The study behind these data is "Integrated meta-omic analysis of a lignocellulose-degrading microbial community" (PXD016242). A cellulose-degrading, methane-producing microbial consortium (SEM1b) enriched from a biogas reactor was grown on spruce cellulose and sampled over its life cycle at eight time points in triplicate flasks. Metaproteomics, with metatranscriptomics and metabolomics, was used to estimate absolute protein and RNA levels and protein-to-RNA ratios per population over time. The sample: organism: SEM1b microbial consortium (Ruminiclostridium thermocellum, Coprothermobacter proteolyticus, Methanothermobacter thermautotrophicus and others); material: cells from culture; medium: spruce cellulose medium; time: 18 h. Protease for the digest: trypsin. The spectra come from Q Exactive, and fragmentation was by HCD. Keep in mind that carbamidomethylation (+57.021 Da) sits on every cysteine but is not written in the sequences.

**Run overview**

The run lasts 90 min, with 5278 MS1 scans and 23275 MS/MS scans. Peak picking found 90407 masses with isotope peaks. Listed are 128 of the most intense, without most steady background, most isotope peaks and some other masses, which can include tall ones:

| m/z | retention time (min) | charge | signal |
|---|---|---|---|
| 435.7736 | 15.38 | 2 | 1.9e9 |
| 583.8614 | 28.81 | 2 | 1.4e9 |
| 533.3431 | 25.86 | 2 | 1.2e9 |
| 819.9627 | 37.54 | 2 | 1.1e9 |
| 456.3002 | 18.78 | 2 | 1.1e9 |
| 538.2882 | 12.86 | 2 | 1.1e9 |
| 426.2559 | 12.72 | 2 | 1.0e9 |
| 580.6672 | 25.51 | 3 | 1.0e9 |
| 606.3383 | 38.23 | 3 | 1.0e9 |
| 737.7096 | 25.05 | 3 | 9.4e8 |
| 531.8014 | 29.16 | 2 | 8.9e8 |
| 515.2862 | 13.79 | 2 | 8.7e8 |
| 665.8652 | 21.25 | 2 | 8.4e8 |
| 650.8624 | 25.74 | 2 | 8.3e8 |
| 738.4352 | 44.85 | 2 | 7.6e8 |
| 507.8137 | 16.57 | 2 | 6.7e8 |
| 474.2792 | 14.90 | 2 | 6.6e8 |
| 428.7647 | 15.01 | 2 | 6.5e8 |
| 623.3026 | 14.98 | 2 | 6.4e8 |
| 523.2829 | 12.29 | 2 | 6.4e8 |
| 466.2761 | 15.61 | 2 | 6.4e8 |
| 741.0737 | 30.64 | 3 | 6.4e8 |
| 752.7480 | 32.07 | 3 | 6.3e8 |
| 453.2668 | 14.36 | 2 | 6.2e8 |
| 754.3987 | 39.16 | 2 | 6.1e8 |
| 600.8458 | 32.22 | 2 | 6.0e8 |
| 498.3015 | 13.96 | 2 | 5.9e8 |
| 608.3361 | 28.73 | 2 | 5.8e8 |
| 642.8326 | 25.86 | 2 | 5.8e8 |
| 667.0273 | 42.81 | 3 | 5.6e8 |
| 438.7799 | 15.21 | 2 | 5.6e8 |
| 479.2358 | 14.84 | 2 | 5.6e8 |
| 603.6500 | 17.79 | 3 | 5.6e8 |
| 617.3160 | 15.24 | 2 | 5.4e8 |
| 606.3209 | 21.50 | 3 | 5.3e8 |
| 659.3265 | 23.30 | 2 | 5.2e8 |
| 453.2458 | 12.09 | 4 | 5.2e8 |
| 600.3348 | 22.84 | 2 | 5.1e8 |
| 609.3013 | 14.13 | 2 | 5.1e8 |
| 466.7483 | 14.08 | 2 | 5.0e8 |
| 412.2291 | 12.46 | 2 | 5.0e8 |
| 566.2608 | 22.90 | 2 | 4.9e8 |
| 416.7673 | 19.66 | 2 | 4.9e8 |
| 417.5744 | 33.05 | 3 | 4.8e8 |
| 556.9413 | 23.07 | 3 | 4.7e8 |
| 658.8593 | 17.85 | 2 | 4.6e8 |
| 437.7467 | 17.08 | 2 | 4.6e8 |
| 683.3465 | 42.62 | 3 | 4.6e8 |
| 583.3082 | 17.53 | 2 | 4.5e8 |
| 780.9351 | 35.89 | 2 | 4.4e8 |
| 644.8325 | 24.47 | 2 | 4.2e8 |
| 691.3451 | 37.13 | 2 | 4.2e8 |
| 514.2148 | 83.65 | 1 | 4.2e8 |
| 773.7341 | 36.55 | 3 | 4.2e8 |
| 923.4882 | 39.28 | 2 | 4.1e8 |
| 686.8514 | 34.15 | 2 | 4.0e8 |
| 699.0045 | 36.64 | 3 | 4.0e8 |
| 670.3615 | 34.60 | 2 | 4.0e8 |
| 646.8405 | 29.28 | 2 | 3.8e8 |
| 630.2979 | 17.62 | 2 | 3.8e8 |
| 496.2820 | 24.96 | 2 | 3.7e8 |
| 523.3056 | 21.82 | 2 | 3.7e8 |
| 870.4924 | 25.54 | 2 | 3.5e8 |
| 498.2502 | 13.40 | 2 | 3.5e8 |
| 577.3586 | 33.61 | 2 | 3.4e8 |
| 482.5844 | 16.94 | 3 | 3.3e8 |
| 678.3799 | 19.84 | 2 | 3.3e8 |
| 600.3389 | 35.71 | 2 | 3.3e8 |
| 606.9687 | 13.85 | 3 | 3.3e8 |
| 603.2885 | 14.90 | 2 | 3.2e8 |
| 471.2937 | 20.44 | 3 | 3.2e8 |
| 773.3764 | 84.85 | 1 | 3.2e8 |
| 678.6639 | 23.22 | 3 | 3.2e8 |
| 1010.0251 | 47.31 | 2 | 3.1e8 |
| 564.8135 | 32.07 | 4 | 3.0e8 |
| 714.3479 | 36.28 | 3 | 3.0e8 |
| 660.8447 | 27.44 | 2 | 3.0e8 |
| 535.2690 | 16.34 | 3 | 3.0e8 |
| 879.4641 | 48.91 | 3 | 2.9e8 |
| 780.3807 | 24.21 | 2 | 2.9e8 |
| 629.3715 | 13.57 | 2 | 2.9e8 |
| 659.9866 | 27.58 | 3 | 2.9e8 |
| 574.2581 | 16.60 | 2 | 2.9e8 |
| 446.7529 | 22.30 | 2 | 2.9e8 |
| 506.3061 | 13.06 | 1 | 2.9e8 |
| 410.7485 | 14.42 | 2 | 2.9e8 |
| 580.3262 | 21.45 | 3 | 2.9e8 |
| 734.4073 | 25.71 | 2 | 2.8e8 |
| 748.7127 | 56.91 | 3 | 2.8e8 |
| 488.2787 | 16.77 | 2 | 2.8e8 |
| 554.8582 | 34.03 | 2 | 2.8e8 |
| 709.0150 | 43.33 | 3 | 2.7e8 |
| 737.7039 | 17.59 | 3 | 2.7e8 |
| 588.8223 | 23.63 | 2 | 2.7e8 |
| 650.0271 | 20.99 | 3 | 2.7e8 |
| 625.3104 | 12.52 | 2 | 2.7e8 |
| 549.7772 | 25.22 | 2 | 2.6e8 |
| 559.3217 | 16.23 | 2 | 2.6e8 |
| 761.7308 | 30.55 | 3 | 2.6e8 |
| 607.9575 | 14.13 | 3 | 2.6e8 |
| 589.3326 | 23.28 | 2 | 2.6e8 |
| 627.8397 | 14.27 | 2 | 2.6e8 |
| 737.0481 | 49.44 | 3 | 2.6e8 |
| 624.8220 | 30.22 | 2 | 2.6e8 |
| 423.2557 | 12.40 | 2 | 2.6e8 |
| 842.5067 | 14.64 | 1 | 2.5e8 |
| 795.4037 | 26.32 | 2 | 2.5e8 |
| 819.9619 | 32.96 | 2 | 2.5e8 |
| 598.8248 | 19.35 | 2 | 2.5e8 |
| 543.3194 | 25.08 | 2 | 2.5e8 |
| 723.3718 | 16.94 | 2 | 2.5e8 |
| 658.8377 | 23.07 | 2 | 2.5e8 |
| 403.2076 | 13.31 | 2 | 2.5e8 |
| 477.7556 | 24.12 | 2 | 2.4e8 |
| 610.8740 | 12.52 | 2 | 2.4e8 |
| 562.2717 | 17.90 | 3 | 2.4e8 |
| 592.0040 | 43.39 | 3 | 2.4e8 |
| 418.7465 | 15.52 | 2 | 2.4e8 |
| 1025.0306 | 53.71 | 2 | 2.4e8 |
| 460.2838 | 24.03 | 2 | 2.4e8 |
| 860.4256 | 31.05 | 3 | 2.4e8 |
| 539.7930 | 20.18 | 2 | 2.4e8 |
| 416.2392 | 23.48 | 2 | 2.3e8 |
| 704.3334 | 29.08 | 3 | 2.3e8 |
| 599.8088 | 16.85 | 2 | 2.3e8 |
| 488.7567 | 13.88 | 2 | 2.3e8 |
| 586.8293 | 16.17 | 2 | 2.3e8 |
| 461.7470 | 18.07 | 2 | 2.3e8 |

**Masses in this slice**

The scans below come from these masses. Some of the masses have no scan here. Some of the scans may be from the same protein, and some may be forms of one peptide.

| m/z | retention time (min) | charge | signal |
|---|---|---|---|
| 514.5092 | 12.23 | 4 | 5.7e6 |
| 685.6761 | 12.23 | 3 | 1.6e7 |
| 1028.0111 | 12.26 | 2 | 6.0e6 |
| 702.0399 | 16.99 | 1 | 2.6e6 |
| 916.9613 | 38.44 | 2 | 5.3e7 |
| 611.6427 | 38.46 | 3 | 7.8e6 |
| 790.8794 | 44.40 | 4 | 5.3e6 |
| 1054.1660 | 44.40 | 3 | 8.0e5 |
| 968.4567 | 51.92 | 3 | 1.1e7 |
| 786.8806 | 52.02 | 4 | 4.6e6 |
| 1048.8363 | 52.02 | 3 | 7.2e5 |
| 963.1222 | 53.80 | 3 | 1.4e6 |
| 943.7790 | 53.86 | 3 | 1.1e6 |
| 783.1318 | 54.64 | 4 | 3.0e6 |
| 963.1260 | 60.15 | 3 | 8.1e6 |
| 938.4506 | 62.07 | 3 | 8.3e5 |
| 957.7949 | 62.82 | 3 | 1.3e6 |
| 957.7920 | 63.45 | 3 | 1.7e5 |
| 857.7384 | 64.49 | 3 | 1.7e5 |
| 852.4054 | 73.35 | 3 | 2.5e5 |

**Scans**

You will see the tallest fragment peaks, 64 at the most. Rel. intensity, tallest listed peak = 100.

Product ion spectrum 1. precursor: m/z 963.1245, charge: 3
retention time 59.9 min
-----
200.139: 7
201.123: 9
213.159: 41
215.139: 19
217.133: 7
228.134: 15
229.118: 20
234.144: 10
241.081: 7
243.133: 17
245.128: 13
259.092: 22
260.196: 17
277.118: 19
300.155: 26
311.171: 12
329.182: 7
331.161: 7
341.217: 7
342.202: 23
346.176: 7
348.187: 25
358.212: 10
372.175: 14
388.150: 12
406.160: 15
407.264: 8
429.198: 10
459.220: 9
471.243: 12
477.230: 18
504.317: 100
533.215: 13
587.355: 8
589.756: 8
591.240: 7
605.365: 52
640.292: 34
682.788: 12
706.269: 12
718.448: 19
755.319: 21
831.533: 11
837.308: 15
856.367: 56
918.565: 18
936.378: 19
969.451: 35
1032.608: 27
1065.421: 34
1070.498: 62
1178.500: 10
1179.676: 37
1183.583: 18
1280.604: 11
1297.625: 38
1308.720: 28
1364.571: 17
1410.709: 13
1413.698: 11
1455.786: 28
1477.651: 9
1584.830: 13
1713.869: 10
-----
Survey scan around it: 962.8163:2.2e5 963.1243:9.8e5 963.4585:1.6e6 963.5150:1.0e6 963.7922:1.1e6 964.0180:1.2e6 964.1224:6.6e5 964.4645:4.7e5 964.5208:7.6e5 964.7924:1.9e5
Ranked matches:
* GM[Oxidation]KEEDMVEIADLINLTITDYENSK | high, 98%
Source protein: Serine hydroxymethyltransferase (glyA, A3DEB1, Acetivibrio thermocellus)
Identified fragments: 234.144 [y2+ +SK], 348.187 [y3+ +N], 477.230 [y4+ +E], 640.292 [y5+ +Y], 755.319 [y6+ +D], 856.367 [y7+ +T], 969.451 [y8+ +I], 1070.498 [y9+ +T], 1183.583 [y10+ +L], 1297.625 [y11+ +N], 1410.709 [y12+ +I], 591.240 [b5+], 706.269 [b6+ +D], 837.308 [b7+ +M], 936.378 [b8+ +V], 1065.421 [b9+ +E], 533.215 [b9++], 1178.500 [b10+ +I], 589.756 [b10++], 1364.571 [b12+ +AD], 682.788 [b12++], 1477.651 [b13+ +L], 331.161 [y3-NH3+], 459.220 [y4-H2O+], 1280.604 [y11-NH3+], 200.139 [int(IN-CO)], 201.123 [int(VE-CO)], 215.139 [int(LT)], 228.134 [int(IN)], 229.118 [int(VE)], 241.081 [int(EE-H2O)], 243.133 [int(EI)], 259.092 [int(EE)], 300.155 [int(IAD)], 311.171 [int(NLT-H2O)], 329.182 [int(NLT)], 341.217 [int(LIN)], 342.202 [int(VEI)], 429.198 [int(EIAD)]

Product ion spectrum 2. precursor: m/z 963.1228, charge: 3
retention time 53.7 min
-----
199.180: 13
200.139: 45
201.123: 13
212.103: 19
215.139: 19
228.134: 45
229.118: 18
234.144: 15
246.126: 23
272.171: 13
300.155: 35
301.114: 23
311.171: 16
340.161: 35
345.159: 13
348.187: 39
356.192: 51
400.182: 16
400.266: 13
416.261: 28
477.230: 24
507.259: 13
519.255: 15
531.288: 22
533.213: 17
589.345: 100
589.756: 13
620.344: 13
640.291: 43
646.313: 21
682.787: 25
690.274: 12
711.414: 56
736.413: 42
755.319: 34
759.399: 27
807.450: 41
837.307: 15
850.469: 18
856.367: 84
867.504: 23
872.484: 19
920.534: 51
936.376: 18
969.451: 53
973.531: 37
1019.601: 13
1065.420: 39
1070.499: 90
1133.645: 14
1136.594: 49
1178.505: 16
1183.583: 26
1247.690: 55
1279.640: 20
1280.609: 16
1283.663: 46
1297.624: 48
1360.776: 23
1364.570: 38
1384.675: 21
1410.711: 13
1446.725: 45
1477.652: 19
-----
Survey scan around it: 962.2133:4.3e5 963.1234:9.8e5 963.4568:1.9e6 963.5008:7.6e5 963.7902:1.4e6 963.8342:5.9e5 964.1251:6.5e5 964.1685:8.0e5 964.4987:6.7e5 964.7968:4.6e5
The same precursor as scan 1, but 6 min earlier. A modification may sit on another residue here, which would move the fragments between the two sites. The peaks in common include scan 1's y5+, y6+, y7+, y8+, y9+, y10+, y11+ and y12+.
Ranked matches:
* GMKEEDM[Oxidation]VEIADLINLTITDYENSK | fairly high, 95%
Source protein: Serine hydroxymethyltransferase (glyA, A3DEB1, Acetivibrio thermocellus)
Identified fragments: 234.144 [y2+ +SK], 348.187 [y3+ +N], 477.230 [y4+ +E], 640.291 [y5+ +Y], 755.319 [y6+ +D], 856.367 [y7+ +T], 969.451 [y8+ +I], 1070.499 [y9+ +T], 1183.583 [y10+ +L], 1297.624 [y11+ +N], 1410.711 [y12+ +I], 690.274 [b6+], 837.307 [b7+ +M[Oxidation]], 936.376 [b8+ +V], 1065.420 [b9+ +E], 533.213 [b9++], 1178.505 [b10+ +I], 589.756 [b10++], 1364.570 [b12+ +AD], 682.787 [b12++], 1477.652 [b13+ +L], 1280.609 [y11-NH3+], 300.155 [int(IAD)]

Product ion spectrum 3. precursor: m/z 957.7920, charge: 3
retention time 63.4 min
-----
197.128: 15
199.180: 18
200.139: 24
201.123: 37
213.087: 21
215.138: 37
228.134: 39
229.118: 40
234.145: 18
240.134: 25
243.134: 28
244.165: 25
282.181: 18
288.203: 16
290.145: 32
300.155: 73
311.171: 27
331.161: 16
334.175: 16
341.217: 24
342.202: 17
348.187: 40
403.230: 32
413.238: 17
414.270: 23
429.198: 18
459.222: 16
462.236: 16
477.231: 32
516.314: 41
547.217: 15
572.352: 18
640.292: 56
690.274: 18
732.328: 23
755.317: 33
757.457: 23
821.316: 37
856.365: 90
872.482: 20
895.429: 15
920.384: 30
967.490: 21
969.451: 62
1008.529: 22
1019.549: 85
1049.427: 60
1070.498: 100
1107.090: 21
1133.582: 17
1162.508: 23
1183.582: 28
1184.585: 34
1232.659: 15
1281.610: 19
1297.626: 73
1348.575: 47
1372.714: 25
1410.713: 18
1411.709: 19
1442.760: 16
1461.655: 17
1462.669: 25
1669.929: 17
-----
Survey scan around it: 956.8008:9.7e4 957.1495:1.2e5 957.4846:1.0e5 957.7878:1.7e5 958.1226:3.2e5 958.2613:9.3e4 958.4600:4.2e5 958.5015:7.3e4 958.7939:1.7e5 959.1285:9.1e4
Relative to scan 2, the neutral mass is about 15.99 Da lighter. The peaks in common include that scan's y5+, y6+, y7+, y8+, y9+, y10+, y11+ and y12+. Moved by the same mass: that scan's b7+ to 821.316, b8+ to 920.384, b9+ to 1049.427, b10+ to 1162.508, b12+ to 1348.575.
Ranked matches:
* GMKEEDMVEIADLINLTITDYENSK | high, 99%
Source protein: Serine hydroxymethyltransferase (glyA, A3DEB1, Acetivibrio thermocellus)
Identified fragments: 234.145 [y2+ +SK], 348.187 [y3+ +N], 477.231 [y4+ +E], 640.292 [y5+ +Y], 755.317 [y6+ +D], 856.365 [y7+ +T], 969.451 [y8+ +I], 1070.498 [y9+ +T], 1183.582 [y10+ +L], 1297.626 [y11+ +N], 1410.713 [y12+ +I], 690.274 [b6+], 821.316 [b7+ +M], 920.384 [b8+ +V], 1049.427 [b9+ +E], 1162.508 [b10+ +I], 1348.575 [b12+ +AD], 1461.655 [b13+ +L], 331.161 [y3-NH3+], 459.222 [y4-H2O+], 967.490 [y17-H2O++], 197.128 [int(LT-H2O)], 200.139 [int(IN-CO)], 201.123 [int(VE-CO)], 215.138 [int(LT)], 228.134 [int(IN)], 229.118 [int(VE)], 243.134 [int(EI)], 300.155 [int(IAD)], 341.217 [int(LIN)], 342.202 [int(VEI)], 413.238 [int(VEIA)], 429.198 [int(EIAD)], 1184.585 [y10+ M+1], 1411.709 [y12+ M+1], 1462.669 [b13+ M+1]

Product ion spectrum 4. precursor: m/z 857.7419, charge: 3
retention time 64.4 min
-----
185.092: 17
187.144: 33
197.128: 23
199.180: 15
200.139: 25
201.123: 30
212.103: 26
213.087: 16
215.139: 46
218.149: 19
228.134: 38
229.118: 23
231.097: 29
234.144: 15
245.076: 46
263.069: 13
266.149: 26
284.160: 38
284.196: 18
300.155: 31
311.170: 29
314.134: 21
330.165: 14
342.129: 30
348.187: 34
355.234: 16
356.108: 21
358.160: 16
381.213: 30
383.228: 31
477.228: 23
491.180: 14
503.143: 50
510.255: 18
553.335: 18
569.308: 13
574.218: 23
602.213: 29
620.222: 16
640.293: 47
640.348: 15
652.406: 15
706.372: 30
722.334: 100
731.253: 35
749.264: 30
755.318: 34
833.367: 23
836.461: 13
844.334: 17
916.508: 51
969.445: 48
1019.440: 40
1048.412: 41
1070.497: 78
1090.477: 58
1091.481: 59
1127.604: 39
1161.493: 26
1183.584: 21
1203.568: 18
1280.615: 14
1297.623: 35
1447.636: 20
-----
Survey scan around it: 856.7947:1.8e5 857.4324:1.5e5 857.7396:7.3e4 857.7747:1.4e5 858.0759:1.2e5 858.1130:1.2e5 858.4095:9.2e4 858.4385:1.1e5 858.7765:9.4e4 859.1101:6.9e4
Relative to scan 2, this peptide measures about 316.14 Da lighter. Recurring here: scan 2's y3+, y4+, y5+, y6+, y8+, y9+, y10+ and y11+. Moved by the same mass: that scan's b8+ to 620.222 (b5+ here), b9+ to 749.264 (b6+ here), b12+ to 1048.412 (b9+ here), b13+ to 1161.493 (b10+ here).
Ranked matches:
* EEDM[Oxidation]VEIADLINLTITDYENSK | high, 99%
Source protein: Serine hydroxymethyltransferase (glyA, A3DEB1, Acetivibrio thermocellus)
Identified fragments: 234.144 [y2+ +SK], 348.187 [y3+ +N], 477.228 [y4+ +E], 640.293 [y5+ +Y], 755.318 [y6+ +D], 969.445 [y8+ +IT], 1070.497 [y9+ +T], 1183.584 [y10+ +L], 1297.623 [y11+ +N], 620.222 [b5+], 749.264 [b6+ +E], 1048.412 [b9+ +IAD], 1161.493 [b10+ +L], 356.108 [b3-H2O+], 503.143 [b4-H2O+], 602.213 [b5-H2O+], 731.253 [b6-H2O+], 844.334 [b7-H2O+], 231.097 [a2+], 300.155 [int(IAD)], 330.165 [int(ITD)], 491.180 [int(EDM[Oxidation]V)]

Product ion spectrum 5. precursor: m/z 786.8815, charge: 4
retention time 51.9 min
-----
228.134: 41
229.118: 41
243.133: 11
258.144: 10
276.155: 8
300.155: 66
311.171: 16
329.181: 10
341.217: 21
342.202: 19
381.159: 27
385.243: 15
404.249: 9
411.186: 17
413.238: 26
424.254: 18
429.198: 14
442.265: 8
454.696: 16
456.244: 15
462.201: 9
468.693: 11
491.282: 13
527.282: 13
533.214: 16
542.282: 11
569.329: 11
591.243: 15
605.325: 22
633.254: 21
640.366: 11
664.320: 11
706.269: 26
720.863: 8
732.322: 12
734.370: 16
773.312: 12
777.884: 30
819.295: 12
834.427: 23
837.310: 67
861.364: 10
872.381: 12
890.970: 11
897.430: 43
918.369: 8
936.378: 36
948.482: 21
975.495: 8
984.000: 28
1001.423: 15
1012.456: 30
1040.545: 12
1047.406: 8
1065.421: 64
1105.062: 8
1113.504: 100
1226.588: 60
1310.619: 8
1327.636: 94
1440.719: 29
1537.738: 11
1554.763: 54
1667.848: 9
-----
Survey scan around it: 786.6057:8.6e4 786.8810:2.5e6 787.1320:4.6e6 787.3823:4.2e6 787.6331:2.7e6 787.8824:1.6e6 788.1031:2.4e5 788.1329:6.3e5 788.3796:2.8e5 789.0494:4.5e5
Compared with scan 1, this peptide measures about 257.15 Da heavier. Shared peaks include that scan's b5+, b6+, b7+, b8+, b9+ and b9++. Shifted by that mass: scan 1's y2+ to 491.282 (y4+ here), y3+ to 605.325 (y5+ here), y4+ to 734.370 (y6+ here), y5+ to 897.430 (y7+ here), y6+ to 1012.456 (y8+ here).
Ranked matches:
* GM[Oxidation]KEEDMVEIADLINLTITDYENSKEK | high, 99%
Source protein: Serine hydroxymethyltransferase (glyA, A3DEB1, Acetivibrio thermocellus)
Identified fragments: 276.155 [y2+ +EK], 404.249 [y3+ +K], 491.282 [y4+ +S], 605.325 [y5+ +N], 734.370 [y6+ +E], 897.430 [y7+ +Y], 1012.456 [y8+ +D], 1113.504 [y9+ +T], 1226.588 [y10+ +I], 1327.636 [y11+ +T], 664.320 [y11++], 1440.719 [y12+ +L], 720.863 [y12++], 1554.763 [y13+ +N], 777.884 [y13++], 1667.848 [y14+ +I], 834.427 [y14++], 890.970 [y15++ +L], 948.482 [y16++ +D], 984.000 [y17++ +A], 1040.545 [y18++ +I], 1105.062 [y19++ +E], 462.201 [b4+], 591.243 [b5+ +E], 706.269 [b6+ +D], 837.310 [b7+ +M], 936.378 [b8+ +V], 468.693 [b8++], 1065.421 [b9+ +E], 533.214 [b9++], 258.144 [y2-H2O+], 1310.619 [y11-NH3+], 1537.738 [y13-NH3+], 975.495 [y17-NH3++], 773.312 [b7-CH4SO+], 819.295 [b7-H2O+], 872.381 [b8-CH4SO+], 918.369 [b8-H2O+], 1001.423 [b9-CH4SO+], 1047.406 [b9-H2O+], 228.134 [int(IN)], 229.118 [int(VE)], 243.133 [int(EI)], 300.155 [int(IAD)], 311.171 [int(NLT-H2O)], 329.181 [int(NLT)], 341.217 [int(LIN)], 342.202 [int(VEI)], 413.238 [int(VEIA)], 429.198 [int(EIAD)], 442.265 [int(INLT)], 456.244 [int(DLIN)]

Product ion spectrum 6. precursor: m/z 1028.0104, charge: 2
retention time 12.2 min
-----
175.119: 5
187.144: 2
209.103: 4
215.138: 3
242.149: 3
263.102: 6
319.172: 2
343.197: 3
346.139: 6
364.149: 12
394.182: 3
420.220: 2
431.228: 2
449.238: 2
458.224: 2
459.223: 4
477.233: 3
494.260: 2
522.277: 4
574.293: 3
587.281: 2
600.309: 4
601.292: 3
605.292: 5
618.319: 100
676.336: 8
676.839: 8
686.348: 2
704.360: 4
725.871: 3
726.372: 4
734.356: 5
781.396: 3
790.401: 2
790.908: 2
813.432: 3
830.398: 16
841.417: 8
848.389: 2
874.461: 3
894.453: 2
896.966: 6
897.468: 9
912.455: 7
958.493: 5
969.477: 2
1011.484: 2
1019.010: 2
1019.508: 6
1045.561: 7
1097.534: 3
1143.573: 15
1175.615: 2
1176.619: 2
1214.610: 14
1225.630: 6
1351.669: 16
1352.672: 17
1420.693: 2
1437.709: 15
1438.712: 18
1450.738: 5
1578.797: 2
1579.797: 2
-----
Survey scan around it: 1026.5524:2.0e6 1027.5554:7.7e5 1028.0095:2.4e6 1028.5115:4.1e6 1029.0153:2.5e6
Ranked matches:
* FDTLQVHAGQKPDPTTGSR | fairly high, 90%
Source protein: O-acetylhomoserine/O-acetylserine sulfhydrylase (Cthe_1842, A3DGI4, Acetivibrio thermocellus)
Identified fragments: 175.119 [y1+ +R], 319.172 [y3+ +GS], 420.220 [y4+ +T], 618.319 [y6+ +PT], 830.398 [y8+ +PD], 958.493 [y9+ +K], 1143.573 [y11+ +GQ], 1214.610 [y12+ +A], 1351.669 [y13+ +H], 676.336 [y13++], 1450.738 [y14+ +V], 725.871 [y14++], 1578.797 [y15+ +Q], 896.966 [y17++ +TL], 263.102 [b2+ +FD], 364.149 [b3+ +T], 477.233 [b4+ +L], 605.292 [b5+ +Q], 704.360 [b6+ +V], 841.417 [b7+ +H], 912.455 [b8+ +A], 969.477 [b9+ +G], 1097.534 [b10+ +Q], 1225.630 [b11+ +K], 1437.709 [b13+ +PD], 600.309 [y6-H2O+], 601.292 [y6-NH3+], 346.139 [b3-H2O+], 459.223 [b4-H2O+], 587.281 [b5-H2O+], 686.348 [b6-H2O+], 894.453 [b8-H2O+], 1420.693 [b13-NH3+], 449.238 [a4+], 1019.010 [precursor-H2O++], 1019.508 [precursor-NH3++], 187.144 [int(TL-CO)], 209.103 [int(HA)], 215.138 [int(TL)], 242.149 [int(LQ)], 343.197 [int(TLQ)], 394.182 [int(HAGQ)], 458.224 [int(DTLQ)], 676.839 [y13++ M+1], 726.372 [y14++ M+1], 897.468 [y17++ M+1], 1352.672 [y13+ M+1], 1438.712 [b13+ M+1], 1579.797 [y15+ M+1]

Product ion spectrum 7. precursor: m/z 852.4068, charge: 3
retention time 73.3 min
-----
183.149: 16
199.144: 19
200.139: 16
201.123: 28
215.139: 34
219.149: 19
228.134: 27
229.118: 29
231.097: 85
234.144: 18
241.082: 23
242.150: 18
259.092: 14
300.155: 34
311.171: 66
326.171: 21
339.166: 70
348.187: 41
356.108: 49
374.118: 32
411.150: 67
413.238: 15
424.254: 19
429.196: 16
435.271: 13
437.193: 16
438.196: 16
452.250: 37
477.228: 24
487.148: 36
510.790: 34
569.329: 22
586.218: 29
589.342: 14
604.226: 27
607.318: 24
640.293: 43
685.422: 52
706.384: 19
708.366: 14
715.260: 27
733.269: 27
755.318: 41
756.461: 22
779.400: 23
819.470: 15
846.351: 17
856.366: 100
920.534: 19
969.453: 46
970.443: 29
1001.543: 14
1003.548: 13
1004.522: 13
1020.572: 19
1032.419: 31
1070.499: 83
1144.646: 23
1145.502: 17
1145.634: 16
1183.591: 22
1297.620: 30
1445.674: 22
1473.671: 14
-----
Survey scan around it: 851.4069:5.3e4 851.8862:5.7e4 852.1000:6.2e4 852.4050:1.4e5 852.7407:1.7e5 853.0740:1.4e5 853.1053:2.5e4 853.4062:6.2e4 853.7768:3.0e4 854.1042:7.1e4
Compared with scan 4, this peptide measures about 16.01 Da lighter. Recurring here: scan 4's y3+, y4+, y5+, y6+, y8+, y9+, y10+ and y11+. Shifted by that mass: scan 4's b5+ to 604.226, b6+ to 733.269, b9+ to 1032.419, b10+ to 1145.502.
Ranked matches:
* EEDMVEIADLINLTITDYENSK | high, 99%
Source protein: Serine hydroxymethyltransferase (glyA, A3DEB1, Acetivibrio thermocellus)
Identified fragments: 234.144 [y2+ +SK], 348.187 [y3+ +N], 477.228 [y4+ +E], 640.293 [y5+ +Y], 755.318 [y6+ +D], 856.366 [y7+ +T], 969.453 [y8+ +I], 1070.499 [y9+ +T], 1183.591 [y10+ +L], 1297.620 [y11+ +N], 259.092 [b2+ +EE], 374.118 [b3+ +D], 604.226 [b5+ +MV], 733.269 [b6+ +E], 846.351 [b7+ +I], 1032.419 [b9+ +AD], 1145.502 [b10+ +L], 241.082 [b2-H2O+], 356.108 [b3-H2O+], 487.148 [b4-H2O+], 586.218 [b5-H2O+], 715.260 [b6-H2O+], 231.097 [a2+], 200.139 [int(IN-CO)], 201.123 [int(VE-CO)], 215.139 [int(LT)], 228.134 [int(IN)], 229.118 [int(VE)], 300.155 [int(IAD)], 413.238 [int(VEIA)], 429.196 [int(EIAD)]

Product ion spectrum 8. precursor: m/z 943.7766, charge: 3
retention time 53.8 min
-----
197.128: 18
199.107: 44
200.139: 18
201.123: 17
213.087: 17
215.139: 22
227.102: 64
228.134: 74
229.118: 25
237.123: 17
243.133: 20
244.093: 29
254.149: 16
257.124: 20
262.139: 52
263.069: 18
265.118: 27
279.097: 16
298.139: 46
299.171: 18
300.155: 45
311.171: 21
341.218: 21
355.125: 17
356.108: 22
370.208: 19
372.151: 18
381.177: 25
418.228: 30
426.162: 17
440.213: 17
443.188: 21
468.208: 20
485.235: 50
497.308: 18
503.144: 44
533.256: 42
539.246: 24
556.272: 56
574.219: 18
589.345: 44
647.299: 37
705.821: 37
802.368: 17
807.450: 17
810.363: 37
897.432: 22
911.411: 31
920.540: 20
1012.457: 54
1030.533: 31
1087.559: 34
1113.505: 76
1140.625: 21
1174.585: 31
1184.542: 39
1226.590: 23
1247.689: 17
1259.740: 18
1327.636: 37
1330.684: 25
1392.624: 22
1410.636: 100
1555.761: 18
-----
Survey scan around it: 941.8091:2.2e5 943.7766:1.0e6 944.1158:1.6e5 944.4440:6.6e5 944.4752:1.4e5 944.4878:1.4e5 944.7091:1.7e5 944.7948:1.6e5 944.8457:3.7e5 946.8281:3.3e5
Compared with scan 5, the neutral mass is about 315.19 Da lighter. The peaks in common include scan 5's y7+, y8+, y9+, y10+ and y11+.
Ranked matches:
* EEDM[Oxidation]VEIADLIN[Deamidated]LTITDYENSKEK | fairly high, 85%
Source protein: Serine hydroxymethyltransferase (glyA, A3DEB1, Acetivibrio thermocellus)
Identified fragments: 897.432 [y7+], 1012.457 [y8+ +D], 1113.505 [y9+ +T], 1226.590 [y10+ +I], 1327.636 [y11+ +T], 1555.761 [y13+ +N[Deamidated]L], 440.213 [y7-H2O++], 356.108 [b3-H2O+], 503.144 [b4-H2O+]

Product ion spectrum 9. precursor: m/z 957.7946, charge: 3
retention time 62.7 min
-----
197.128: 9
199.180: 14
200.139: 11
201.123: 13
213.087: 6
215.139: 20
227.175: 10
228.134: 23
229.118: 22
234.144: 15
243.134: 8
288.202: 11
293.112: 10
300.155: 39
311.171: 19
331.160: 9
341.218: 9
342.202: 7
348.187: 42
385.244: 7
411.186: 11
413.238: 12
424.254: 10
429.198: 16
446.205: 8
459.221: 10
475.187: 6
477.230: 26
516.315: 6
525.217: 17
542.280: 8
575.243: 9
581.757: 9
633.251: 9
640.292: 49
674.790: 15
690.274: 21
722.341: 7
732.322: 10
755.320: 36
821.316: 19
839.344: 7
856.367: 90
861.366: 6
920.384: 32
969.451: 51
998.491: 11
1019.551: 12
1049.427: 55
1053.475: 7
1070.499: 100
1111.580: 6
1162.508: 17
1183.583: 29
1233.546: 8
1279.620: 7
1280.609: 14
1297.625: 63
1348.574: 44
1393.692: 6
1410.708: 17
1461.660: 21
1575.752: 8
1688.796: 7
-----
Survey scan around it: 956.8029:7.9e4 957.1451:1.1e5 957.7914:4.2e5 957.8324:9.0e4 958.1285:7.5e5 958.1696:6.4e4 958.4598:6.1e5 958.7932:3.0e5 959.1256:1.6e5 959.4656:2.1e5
Same precursor as scan 3. Shared peaks include that scan's y5+, y6+, y7+, y8+, y9+, y10+, y11+ and y12+.
Ranked matches:
* GMKEEDMVEIADLINLTITDYENSK | high, 99%
Source protein: Serine hydroxymethyltransferase (glyA, A3DEB1, Acetivibrio thermocellus)
Identified fragments: 234.144 [y2+ +SK], 348.187 [y3+ +N], 477.230 [y4+ +E], 640.292 [y5+ +Y], 755.320 [y6+ +D], 856.367 [y7+ +T], 969.451 [y8+ +I], 1070.499 [y9+ +T], 1183.583 [y10+ +L], 1297.625 [y11+ +N], 1410.708 [y12+ +I], 446.205 [b4+], 575.243 [b5+ +E], 690.274 [b6+ +D], 821.316 [b7+ +M], 920.384 [b8+ +V], 1049.427 [b9+ +E], 525.217 [b9++], 1162.508 [b10+ +I], 581.757 [b10++], 1233.546 [b11+ +A], 1348.574 [b12+ +D], 674.790 [b12++], 1461.660 [b13+ +L], 1688.796 [b15+ +IN], 331.160 [y3-NH3+], 459.221 [y4-H2O+], 839.344 [y7-NH3+], 1053.475 [y9-NH3+], 1279.620 [y11-H2O+], 1280.609 [y11-NH3+], 1393.692 [y12-NH3+], 197.128 [int(LT-H2O)], 199.180 [int(LI-CO)], 200.139 [int(IN-CO)], 201.123 [int(VE-CO)], 215.139 [int(LT)], 227.175 [int(LI)], 228.134 [int(IN)], 229.118 [int(VE)], 243.134 [int(EI)], 293.112 [int(YE)], 300.155 [int(IAD)], 341.218 [int(LIN)], 342.202 [int(VEI)], 413.238 [int(VEIA)], 429.198 [int(EIAD)], 475.187 [int(EDMV)]

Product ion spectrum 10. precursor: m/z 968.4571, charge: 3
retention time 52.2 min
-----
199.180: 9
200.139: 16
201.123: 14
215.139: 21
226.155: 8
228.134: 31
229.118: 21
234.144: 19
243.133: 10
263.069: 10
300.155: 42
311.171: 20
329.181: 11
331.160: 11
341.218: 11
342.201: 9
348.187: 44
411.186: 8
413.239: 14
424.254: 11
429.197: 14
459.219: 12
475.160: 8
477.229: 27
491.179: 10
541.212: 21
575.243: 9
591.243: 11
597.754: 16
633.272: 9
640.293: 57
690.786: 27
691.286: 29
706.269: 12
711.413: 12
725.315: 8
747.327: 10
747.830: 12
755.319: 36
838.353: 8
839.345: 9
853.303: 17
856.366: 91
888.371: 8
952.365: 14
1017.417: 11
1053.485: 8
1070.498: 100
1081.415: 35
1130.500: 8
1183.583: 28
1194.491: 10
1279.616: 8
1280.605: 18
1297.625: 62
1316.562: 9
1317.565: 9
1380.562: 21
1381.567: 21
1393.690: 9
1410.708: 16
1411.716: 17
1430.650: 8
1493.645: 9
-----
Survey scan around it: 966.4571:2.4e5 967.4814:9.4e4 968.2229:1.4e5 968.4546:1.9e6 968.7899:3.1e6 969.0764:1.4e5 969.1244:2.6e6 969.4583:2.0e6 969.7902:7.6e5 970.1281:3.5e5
Relative to scan 1, the neutral mass is about 16.00 Da heavier. Recurring here: scan 1's y4+, y5+, y6+, y7+, y9+, y10+, y11+ and y12+. Moved by the same mass, divided by the ion's charge: that scan's b7+ to 853.303, b8+ to 952.365, b9+ to 1081.415, b9++ to 541.212, b10+ to 1194.491.
Ranked matches:
* GM[Oxidation]KEEDM[Oxidation]VEIADLINLTITDYENSK | high, 99%
Source protein: Serine hydroxymethyltransferase (glyA, A3DEB1, Acetivibrio thermocellus)
Identified fragments: 234.144 [y2+ +SK], 348.187 [y3+ +N], 477.229 [y4+ +E], 640.293 [y5+ +Y], 755.319 [y6+ +D], 856.366 [y7+ +T], 1070.498 [y9+ +TI], 1183.583 [y10+ +L], 1297.625 [y11+ +N], 1410.708 [y12+ +I], 591.243 [b5+], 706.269 [b6+ +D], 853.303 [b7+ +M[Oxidation]], 952.365 [b8+ +V], 1081.415 [b9+ +E], 541.212 [b9++], 1194.491 [b10+ +I], 597.754 [b10++], 633.272 [b11++ +A], 1380.562 [b12+ +D], 690.786 [b12++], 1493.645 [b13+ +L], 747.327 [b13++], 331.160 [y3-NH3+], 459.219 [y4-H2O+], 838.353 [y7-H2O+], 839.345 [y7-NH3+], 1279.616 [y11-H2O+], 1280.605 [y11-NH3+], 1393.690 [y12-NH3+], 888.371 [b8-CH4SO+], 1017.417 [b9-CH4SO+], 1130.500 [b10-CH4SO+], 1316.562 [b12-CH4SO+], 200.139 [int(IN-CO)], 201.123 [int(VE-CO)], 215.139 [int(LT)], 228.134 [int(IN)], 229.118 [int(VE)], 243.133 [int(EI)], 263.069 [int(DM[Oxidation])], 300.155 [int(IAD)], 311.171 [int(NLT-H2O)], 329.181 [int(NLT)], 341.218 [int(LIN)], 342.201 [int(VEI)], 413.239 [int(VEIA)], 429.197 [int(EIAD)], 491.179 [int(EDM[Oxidation]V)], 691.286 [b12++ M+1], 747.830 [b13++ M+1], 1317.565 [b12-CH4SO+ M+1], 1381.567 [b12+ M+1], 1411.716 [y12+ M+1]

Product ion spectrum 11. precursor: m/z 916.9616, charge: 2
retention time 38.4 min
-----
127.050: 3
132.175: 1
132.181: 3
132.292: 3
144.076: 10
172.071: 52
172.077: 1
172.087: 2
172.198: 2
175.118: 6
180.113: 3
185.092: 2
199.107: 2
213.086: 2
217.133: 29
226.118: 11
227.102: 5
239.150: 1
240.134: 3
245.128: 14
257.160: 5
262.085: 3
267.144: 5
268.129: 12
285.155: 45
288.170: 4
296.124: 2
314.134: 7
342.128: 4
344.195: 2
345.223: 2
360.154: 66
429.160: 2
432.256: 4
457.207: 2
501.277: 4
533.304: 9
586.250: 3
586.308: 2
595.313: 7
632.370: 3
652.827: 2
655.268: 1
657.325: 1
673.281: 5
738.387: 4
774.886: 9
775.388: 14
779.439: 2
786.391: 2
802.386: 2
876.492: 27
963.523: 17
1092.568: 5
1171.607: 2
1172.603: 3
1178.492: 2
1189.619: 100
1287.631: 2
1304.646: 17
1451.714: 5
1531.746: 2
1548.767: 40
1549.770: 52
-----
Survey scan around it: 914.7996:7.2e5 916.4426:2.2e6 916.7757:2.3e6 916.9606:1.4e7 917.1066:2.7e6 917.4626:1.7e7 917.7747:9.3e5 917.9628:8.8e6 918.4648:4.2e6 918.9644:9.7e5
Ranked matches:
* NGIPFDPESPFVTSGIR | high, 99%
Source protein: Serine hydroxymethyltransferase (glyA, A3DEB1, Acetivibrio thermocellus)
Identified fragments: 175.118 [y1+ +R], 345.223 [y3+ +GI], 432.256 [y4+ +S], 533.304 [y5+ +T], 632.370 [y6+ +V], 779.439 [y7+ +F], 876.492 [y8+ +P], 963.523 [y9+ +S], 1092.568 [y10+ +E], 1189.619 [y11+ +P], 595.313 [y11++], 1304.646 [y12+ +D], 652.827 [y12++], 1451.714 [y13+ +F], 1548.767 [y14+ +P], 774.886 [y14++], 172.071 [b2+ +NG], 285.155 [b3+ +I], 1171.607 [y11-H2O+], 1172.603 [y11-NH3+], 586.308 [y11-H2O++], 1531.746 [y14-NH3+], 267.144 [b3-H2O+], 268.129 [b3-NH3+], 144.076 [a2+], 257.160 [a3+], 185.092 [int(SP)], 199.107 [int(PE-CO)], 213.086 [int(DP)], 217.133 [int(PF-CO)], 227.102 [int(PE)], 245.128 [int(PF)], 296.124 [int(PES-H2O)], 314.134 [int(PES)], 342.128 [int(DPE)], 344.195 [int(PFV)], 360.154 [int(PFD)], 429.160 [int(DPES)], 457.207 [int(PFDP)], 586.250 [int(PFDPE)], 657.325 [int(PESPFV)], 673.281 [int(PFDPES)], 775.388 [y14++ M+1], 1549.770 [y14+ M+1]

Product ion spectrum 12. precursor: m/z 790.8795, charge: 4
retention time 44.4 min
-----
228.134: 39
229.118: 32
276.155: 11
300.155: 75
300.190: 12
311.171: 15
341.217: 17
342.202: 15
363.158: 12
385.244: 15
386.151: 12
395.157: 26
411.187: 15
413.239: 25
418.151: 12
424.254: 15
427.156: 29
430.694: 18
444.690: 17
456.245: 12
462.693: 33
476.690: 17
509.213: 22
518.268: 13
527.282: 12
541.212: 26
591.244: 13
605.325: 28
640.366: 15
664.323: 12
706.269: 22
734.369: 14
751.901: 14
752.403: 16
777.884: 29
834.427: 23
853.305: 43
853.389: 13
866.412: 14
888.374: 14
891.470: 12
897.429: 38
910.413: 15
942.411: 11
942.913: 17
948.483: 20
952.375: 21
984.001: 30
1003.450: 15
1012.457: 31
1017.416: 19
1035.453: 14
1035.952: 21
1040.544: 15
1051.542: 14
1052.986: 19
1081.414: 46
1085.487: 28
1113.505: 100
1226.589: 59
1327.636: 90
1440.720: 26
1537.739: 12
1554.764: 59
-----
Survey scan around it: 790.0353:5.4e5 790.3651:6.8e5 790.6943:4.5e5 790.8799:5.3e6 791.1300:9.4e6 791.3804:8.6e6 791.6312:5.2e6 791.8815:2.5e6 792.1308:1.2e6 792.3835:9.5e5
Compared with scan 5, this peptide measures about 15.99 Da heavier. The peaks in common include that scan's y11++, y12+, y13+, y13++, y14++, y16++, y17++ and y18++. Moved by the same mass, divided by the ion's charge: that scan's b7+ to 853.305, b8+ to 952.375, b8++ to 476.690, b9+ to 1081.414, b9++ to 541.212.
Ranked matches:
* GM[Oxidation]KEEDM[Oxidation]VEIADLINLTITDYENSKEK | high, 99%
Source protein: Serine hydroxymethyltransferase (glyA, A3DEB1, Acetivibrio thermocellus)
Identified fragments: 276.155 [y2+ +EK], 605.325 [y5+ +NSK], 734.369 [y6+ +E], 897.429 [y7+ +Y], 1012.457 [y8+ +D], 1113.505 [y9+ +T], 1226.589 [y10+ +I], 1327.636 [y11+ +T], 664.323 [y11++], 1440.720 [y12+ +L], 1554.764 [y13+ +N], 777.884 [y13++], 834.427 [y14++ +I], 948.483 [y16++ +DL], 984.001 [y17++ +A], 1040.544 [y18++ +I], 591.244 [b5+], 706.269 [b6+ +D], 853.305 [b7+ +M[Oxidation]], 427.156 [b7++], 952.375 [b8+ +V], 476.690 [b8++], 1081.414 [b9+ +E], 541.212 [b9++], 1537.739 [y13-NH3+], 418.151 [b7-H2O++], 888.374 [b8-CH4SO+], 1017.416 [b9-CH4SO+], 228.134 [int(IN)], 229.118 [int(VE)], 300.155 [int(IAD)], 341.217 [int(LIN)], 342.202 [int(VEI)], 413.239 [int(VEIA)], 456.245 [int(DLIN)]

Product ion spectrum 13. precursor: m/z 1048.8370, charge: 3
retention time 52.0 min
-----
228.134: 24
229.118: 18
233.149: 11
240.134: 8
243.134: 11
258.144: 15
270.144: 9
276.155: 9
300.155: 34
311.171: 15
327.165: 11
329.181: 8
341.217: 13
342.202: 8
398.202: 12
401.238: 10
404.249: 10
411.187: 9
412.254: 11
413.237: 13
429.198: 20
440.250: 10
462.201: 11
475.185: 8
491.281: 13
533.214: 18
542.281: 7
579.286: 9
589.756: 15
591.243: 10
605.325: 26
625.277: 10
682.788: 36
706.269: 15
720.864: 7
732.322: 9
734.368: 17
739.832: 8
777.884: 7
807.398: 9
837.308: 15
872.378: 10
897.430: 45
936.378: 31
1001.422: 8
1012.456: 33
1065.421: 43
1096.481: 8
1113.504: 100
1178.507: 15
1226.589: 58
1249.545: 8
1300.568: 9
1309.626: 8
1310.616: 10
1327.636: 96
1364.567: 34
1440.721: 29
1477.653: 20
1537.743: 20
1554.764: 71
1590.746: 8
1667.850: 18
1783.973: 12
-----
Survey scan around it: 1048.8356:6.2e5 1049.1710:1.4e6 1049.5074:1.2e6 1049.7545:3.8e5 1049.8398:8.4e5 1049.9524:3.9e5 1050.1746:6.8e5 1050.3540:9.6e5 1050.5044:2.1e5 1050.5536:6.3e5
Same neutral mass as scan 5, at another charge and at about the same time. Shared peaks include scan 5's y9+, y10+, y11+, y12+, y12++, y13+, y13++ and y14+.
Ranked matches:
* GM[Oxidation]KEEDMVEIADLINLTITDYENSKEK | high, 99%
Source protein: Serine hydroxymethyltransferase (glyA, A3DEB1, Acetivibrio thermocellus)
Identified fragments: 276.155 [y2+ +EK], 404.249 [y3+ +K], 491.281 [y4+ +S], 605.325 [y5+ +N], 734.368 [y6+ +E], 897.430 [y7+ +Y], 1012.456 [y8+ +D], 1113.504 [y9+ +T], 1226.589 [y10+ +I], 1327.636 [y11+ +T], 1440.721 [y12+ +L], 720.864 [y12++], 1554.764 [y13+ +N], 777.884 [y13++], 1667.850 [y14+ +I], 462.201 [b4+], 591.243 [b5+ +E], 706.269 [b6+ +D], 837.308 [b7+ +M], 936.378 [b8+ +V], 1065.421 [b9+ +E], 533.214 [b9++], 1178.507 [b10+ +I], 589.756 [b10++], 1249.545 [b11+ +A], 625.277 [b11++], 1364.567 [b12+ +D], 682.788 [b12++], 1477.653 [b13+ +L], 1590.746 [b14+ +I], 258.144 [y2-H2O+], 1096.481 [y9-NH3+], 1309.626 [y11-H2O+], 1310.616 [y11-NH3+], 1537.743 [y13-NH3+], 398.202 [b4-CH4SO+], 872.378 [b8-CH4SO+], 1001.422 [b9-CH4SO+], 1300.568 [b12-CH4SO+], 228.134 [int(IN)], 229.118 [int(VE)], 243.134 [int(EI)], 300.155 [int(IAD)], 311.171 [int(NLT-H2O)], 329.181 [int(NLT)], 341.217 [int(LIN)], 342.202 [int(VEI)], 413.237 [int(VEIA)], 429.198 [int(EIAD)], 475.185 [int(EDMV)]

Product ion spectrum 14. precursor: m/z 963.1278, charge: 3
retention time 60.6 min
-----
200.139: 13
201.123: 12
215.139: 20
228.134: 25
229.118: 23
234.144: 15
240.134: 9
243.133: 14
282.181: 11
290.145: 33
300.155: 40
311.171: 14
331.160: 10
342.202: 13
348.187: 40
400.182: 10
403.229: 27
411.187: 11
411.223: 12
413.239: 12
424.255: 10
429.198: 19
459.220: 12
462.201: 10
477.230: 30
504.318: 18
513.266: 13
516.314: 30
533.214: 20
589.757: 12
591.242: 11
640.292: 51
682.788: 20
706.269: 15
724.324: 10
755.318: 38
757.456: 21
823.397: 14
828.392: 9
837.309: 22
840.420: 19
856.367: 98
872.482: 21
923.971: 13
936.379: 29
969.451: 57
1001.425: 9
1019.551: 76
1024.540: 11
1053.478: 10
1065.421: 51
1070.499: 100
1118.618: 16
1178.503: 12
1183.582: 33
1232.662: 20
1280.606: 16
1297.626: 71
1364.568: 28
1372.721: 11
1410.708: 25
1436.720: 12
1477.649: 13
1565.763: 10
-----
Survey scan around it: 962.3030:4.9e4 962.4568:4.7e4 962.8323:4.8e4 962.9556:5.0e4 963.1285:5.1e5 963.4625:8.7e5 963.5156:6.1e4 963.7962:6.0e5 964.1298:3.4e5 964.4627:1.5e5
The same precursor as scan 1. Recurring here: that scan's y5+, y6+, y7+, y8+, y9+, y10+, y11+ and y12+.
Ranked matches:
* GM[Oxidation]KEEDMVEIADLINLTITDYENSK | high, 99%
Source protein: Serine hydroxymethyltransferase (glyA, A3DEB1, Acetivibrio thermocellus)
Identified fragments: 234.144 [y2+ +SK], 348.187 [y3+ +N], 477.230 [y4+ +E], 640.292 [y5+ +Y], 755.318 [y6+ +D], 856.367 [y7+ +T], 969.451 [y8+ +I], 1070.499 [y9+ +T], 1183.582 [y10+ +L], 1297.626 [y11+ +N], 1410.708 [y12+ +I], 462.201 [b4+], 591.242 [b5+ +E], 706.269 [b6+ +D], 837.309 [b7+ +M], 936.379 [b8+ +V], 1065.421 [b9+ +E], 533.214 [b9++], 1178.503 [b10+ +I], 589.757 [b10++], 1364.568 [b12+ +AD], 682.788 [b12++], 1477.649 [b13+ +L], 331.160 [y3-NH3+], 459.220 [y4-H2O+], 1053.478 [y9-NH3+], 1280.606 [y11-NH3+], 1001.425 [b9-CH4SO+], 200.139 [int(IN-CO)], 201.123 [int(VE-CO)], 215.139 [int(LT)], 228.134 [int(IN)], 229.118 [int(VE)], 243.133 [int(EI)], 300.155 [int(IAD)], 342.202 [int(VEI)], 413.239 [int(VEIA)], 429.198 [int(EIAD)]

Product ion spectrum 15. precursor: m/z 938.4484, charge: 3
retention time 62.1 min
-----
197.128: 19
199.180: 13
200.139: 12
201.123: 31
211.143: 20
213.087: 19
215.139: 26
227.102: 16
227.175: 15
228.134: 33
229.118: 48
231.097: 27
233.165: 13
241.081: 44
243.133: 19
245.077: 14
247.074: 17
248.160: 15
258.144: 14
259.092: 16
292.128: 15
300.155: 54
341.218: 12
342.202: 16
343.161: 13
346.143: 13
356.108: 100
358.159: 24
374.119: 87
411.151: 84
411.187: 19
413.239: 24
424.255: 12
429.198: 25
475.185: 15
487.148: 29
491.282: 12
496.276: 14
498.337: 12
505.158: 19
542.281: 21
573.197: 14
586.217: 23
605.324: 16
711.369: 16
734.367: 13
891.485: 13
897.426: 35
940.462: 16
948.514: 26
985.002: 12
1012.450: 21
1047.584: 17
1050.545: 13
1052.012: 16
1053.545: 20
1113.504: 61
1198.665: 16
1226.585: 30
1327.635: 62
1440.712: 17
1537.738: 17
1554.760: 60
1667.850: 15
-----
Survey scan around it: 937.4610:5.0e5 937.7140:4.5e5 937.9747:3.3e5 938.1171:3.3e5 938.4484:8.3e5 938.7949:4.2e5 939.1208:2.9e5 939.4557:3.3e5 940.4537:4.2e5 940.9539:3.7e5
Ranked matches:
* EEDMVEIADLINLTITDYENSKEK with an M+1 precursor | high, 98%
Source protein: Serine hydroxymethyltransferase (glyA, A3DEB1, Acetivibrio thermocellus)
Identified fragments: 491.282 [y4+], 605.324 [y5+ +N], 734.367 [y6+ +E], 897.426 [y7+ +Y], 1012.450 [y8+ +D], 1113.504 [y9+ +T], 1226.585 [y10+ +I], 1327.635 [y11+ +T], 1440.712 [y12+ +L], 1554.760 [y13+ +N], 1667.850 [y14+ +I], 259.092 [b2+ +EE], 374.119 [b3+ +D], 505.158 [b4+ +M], 258.144 [y2-H2O+], 1537.738 [y13-NH3+], 241.081 [b2-H2O+], 356.108 [b3-H2O+], 487.148 [b4-H2O+], 586.217 [b5-H2O+], 231.097 [a2+], 197.128 [int(LT-H2O)], 199.180 [int(LI-CO)], 200.139 [int(IN-CO)], 201.123 [int(VE-CO)], 215.139 [int(LT)], 227.175 [int(LI)], 228.134 [int(IN)], 229.118 [int(VE)], 243.133 [int(EI)], 245.077 [int(ED)], 247.074 [int(DM)], 300.155 [int(IAD)], 341.218 [int(LIN)], 342.202 [int(VEI)], 346.143 [int(DMV)], 413.239 [int(VEIA)], 429.198 [int(EIAD)], 475.185 [int(EDMV)]

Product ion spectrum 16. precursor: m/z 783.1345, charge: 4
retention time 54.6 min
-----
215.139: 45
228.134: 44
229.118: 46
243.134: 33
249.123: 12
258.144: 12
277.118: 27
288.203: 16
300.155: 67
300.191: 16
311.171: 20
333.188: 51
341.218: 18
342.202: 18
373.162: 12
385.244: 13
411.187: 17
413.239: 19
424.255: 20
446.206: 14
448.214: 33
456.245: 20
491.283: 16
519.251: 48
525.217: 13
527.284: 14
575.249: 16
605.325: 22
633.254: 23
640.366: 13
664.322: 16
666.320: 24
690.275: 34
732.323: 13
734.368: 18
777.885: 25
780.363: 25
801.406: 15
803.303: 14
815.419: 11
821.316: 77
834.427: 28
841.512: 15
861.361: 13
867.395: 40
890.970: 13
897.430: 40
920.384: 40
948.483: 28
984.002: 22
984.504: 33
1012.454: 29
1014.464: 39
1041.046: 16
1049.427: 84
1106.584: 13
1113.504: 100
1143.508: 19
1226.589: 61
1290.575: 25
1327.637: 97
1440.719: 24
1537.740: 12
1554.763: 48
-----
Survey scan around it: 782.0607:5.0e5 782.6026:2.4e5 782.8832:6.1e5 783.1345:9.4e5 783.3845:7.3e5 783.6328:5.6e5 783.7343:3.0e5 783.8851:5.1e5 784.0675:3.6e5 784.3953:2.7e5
Ranked matches:
* GMKEEDMVEIADLINLTITDYENSKEK with an M+1 precursor | high, 99%
Source protein: Serine hydroxymethyltransferase (glyA, A3DEB1, Acetivibrio thermocellus)
Identified fragments: 491.283 [y4+], 605.325 [y5+ +N], 734.368 [y6+ +E], 897.430 [y7+ +Y], 1012.454 [y8+ +D], 1113.504 [y9+ +T], 1226.589 [y10+ +I], 1327.637 [y11+ +T], 664.322 [y11++], 1440.719 [y12+ +L], 1554.763 [y13+ +N], 777.885 [y13++], 834.427 [y14++ +I], 890.970 [y15++ +L], 948.483 [y16++ +D], 984.002 [y17++ +A], 446.206 [b4+], 575.249 [b5+ +E], 690.275 [b6+ +D], 821.316 [b7+ +M], 920.384 [b8+ +V], 1049.427 [b9+ +E], 525.217 [b9++], 258.144 [y2-H2O+], 1537.740 [y13-NH3+], 803.303 [b7-H2O+], 215.139 [int(LT)], 228.134 [int(IN)], 229.118 [int(VE)], 243.134 [int(EI)], 300.155 [int(IAD)], 341.218 [int(LIN)], 342.202 [int(VEI)], 413.239 [int(VEIA)], 456.245 [int(DLIN)], 984.504 [y17++ M+1]

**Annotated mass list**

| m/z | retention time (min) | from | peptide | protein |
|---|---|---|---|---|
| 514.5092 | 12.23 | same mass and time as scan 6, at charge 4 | FDTLQVHAGQKPDPTTGSR | O-acetylhomoserine/O-acetylserine sulfhydrylase (A3DGI4) |
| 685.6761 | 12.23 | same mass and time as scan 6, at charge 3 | FDTLQVHAGQKPDPTTGSR | O-acetylhomoserine/O-acetylserine sulfhydrylase (A3DGI4) |
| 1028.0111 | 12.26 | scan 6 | FDTLQVHAGQKPDPTTGSR | O-acetylhomoserine/O-acetylserine sulfhydrylase (A3DGI4) |
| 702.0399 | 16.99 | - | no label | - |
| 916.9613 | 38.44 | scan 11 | NGIPFDPESPFVTSGIR | glyA |
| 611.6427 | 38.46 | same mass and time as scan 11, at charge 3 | NGIPFDPESPFVTSGIR | glyA |
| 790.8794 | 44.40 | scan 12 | GM[Oxidation]KEEDM[Oxidation]VEIADLINLTITDYENSKEK | glyA |
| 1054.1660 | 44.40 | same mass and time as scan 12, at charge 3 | GM[Oxidation]KEEDM[Oxidation]VEIADLINLTITDYENSKEK | glyA |
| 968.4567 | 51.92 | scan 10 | GM[Oxidation]KEEDM[Oxidation]VEIADLINLTITDYENSK | glyA |
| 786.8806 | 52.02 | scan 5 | GM[Oxidation]KEEDMVEIADLINLTITDYENSKEK | glyA |
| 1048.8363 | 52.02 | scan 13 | GM[Oxidation]KEEDMVEIADLINLTITDYENSKEK | glyA |
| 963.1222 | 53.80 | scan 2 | GMKEEDM[Oxidation]VEIADLINLTITDYENSK | glyA |
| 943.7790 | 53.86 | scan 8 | EEDM[Oxidation]VEIADLIN[Deamidated]LTITDYENSKEK | glyA |
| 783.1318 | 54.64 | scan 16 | GMKEEDMVEIADLINLTITDYENSKEK with an M+1 precursor | glyA |
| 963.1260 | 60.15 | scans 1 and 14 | GM[Oxidation]KEEDMVEIADLINLTITDYENSK | glyA |
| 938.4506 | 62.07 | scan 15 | EEDMVEIADLINLTITDYENSKEK with an M+1 precursor | glyA |
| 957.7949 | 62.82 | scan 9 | GMKEEDMVEIADLINLTITDYENSK | glyA |
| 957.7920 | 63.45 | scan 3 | GMKEEDMVEIADLINLTITDYENSK | glyA |
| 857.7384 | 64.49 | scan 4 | EEDM[Oxidation]VEIADLINLTITDYENSK | glyA |
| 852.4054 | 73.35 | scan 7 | EEDMVEIADLINLTITDYENSK | glyA |

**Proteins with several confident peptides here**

- Scans 1, 2, 3, 4, 5, 7, 8, 9, 10, 11, 12, 13, 14, 15 and 16: 5 peptides of Serine hydroxymethyltransferase (glyA, A3DEB1, Acetivibrio thermocellus). These scans cover residues 344-360 and 370-396 of its 412 residues.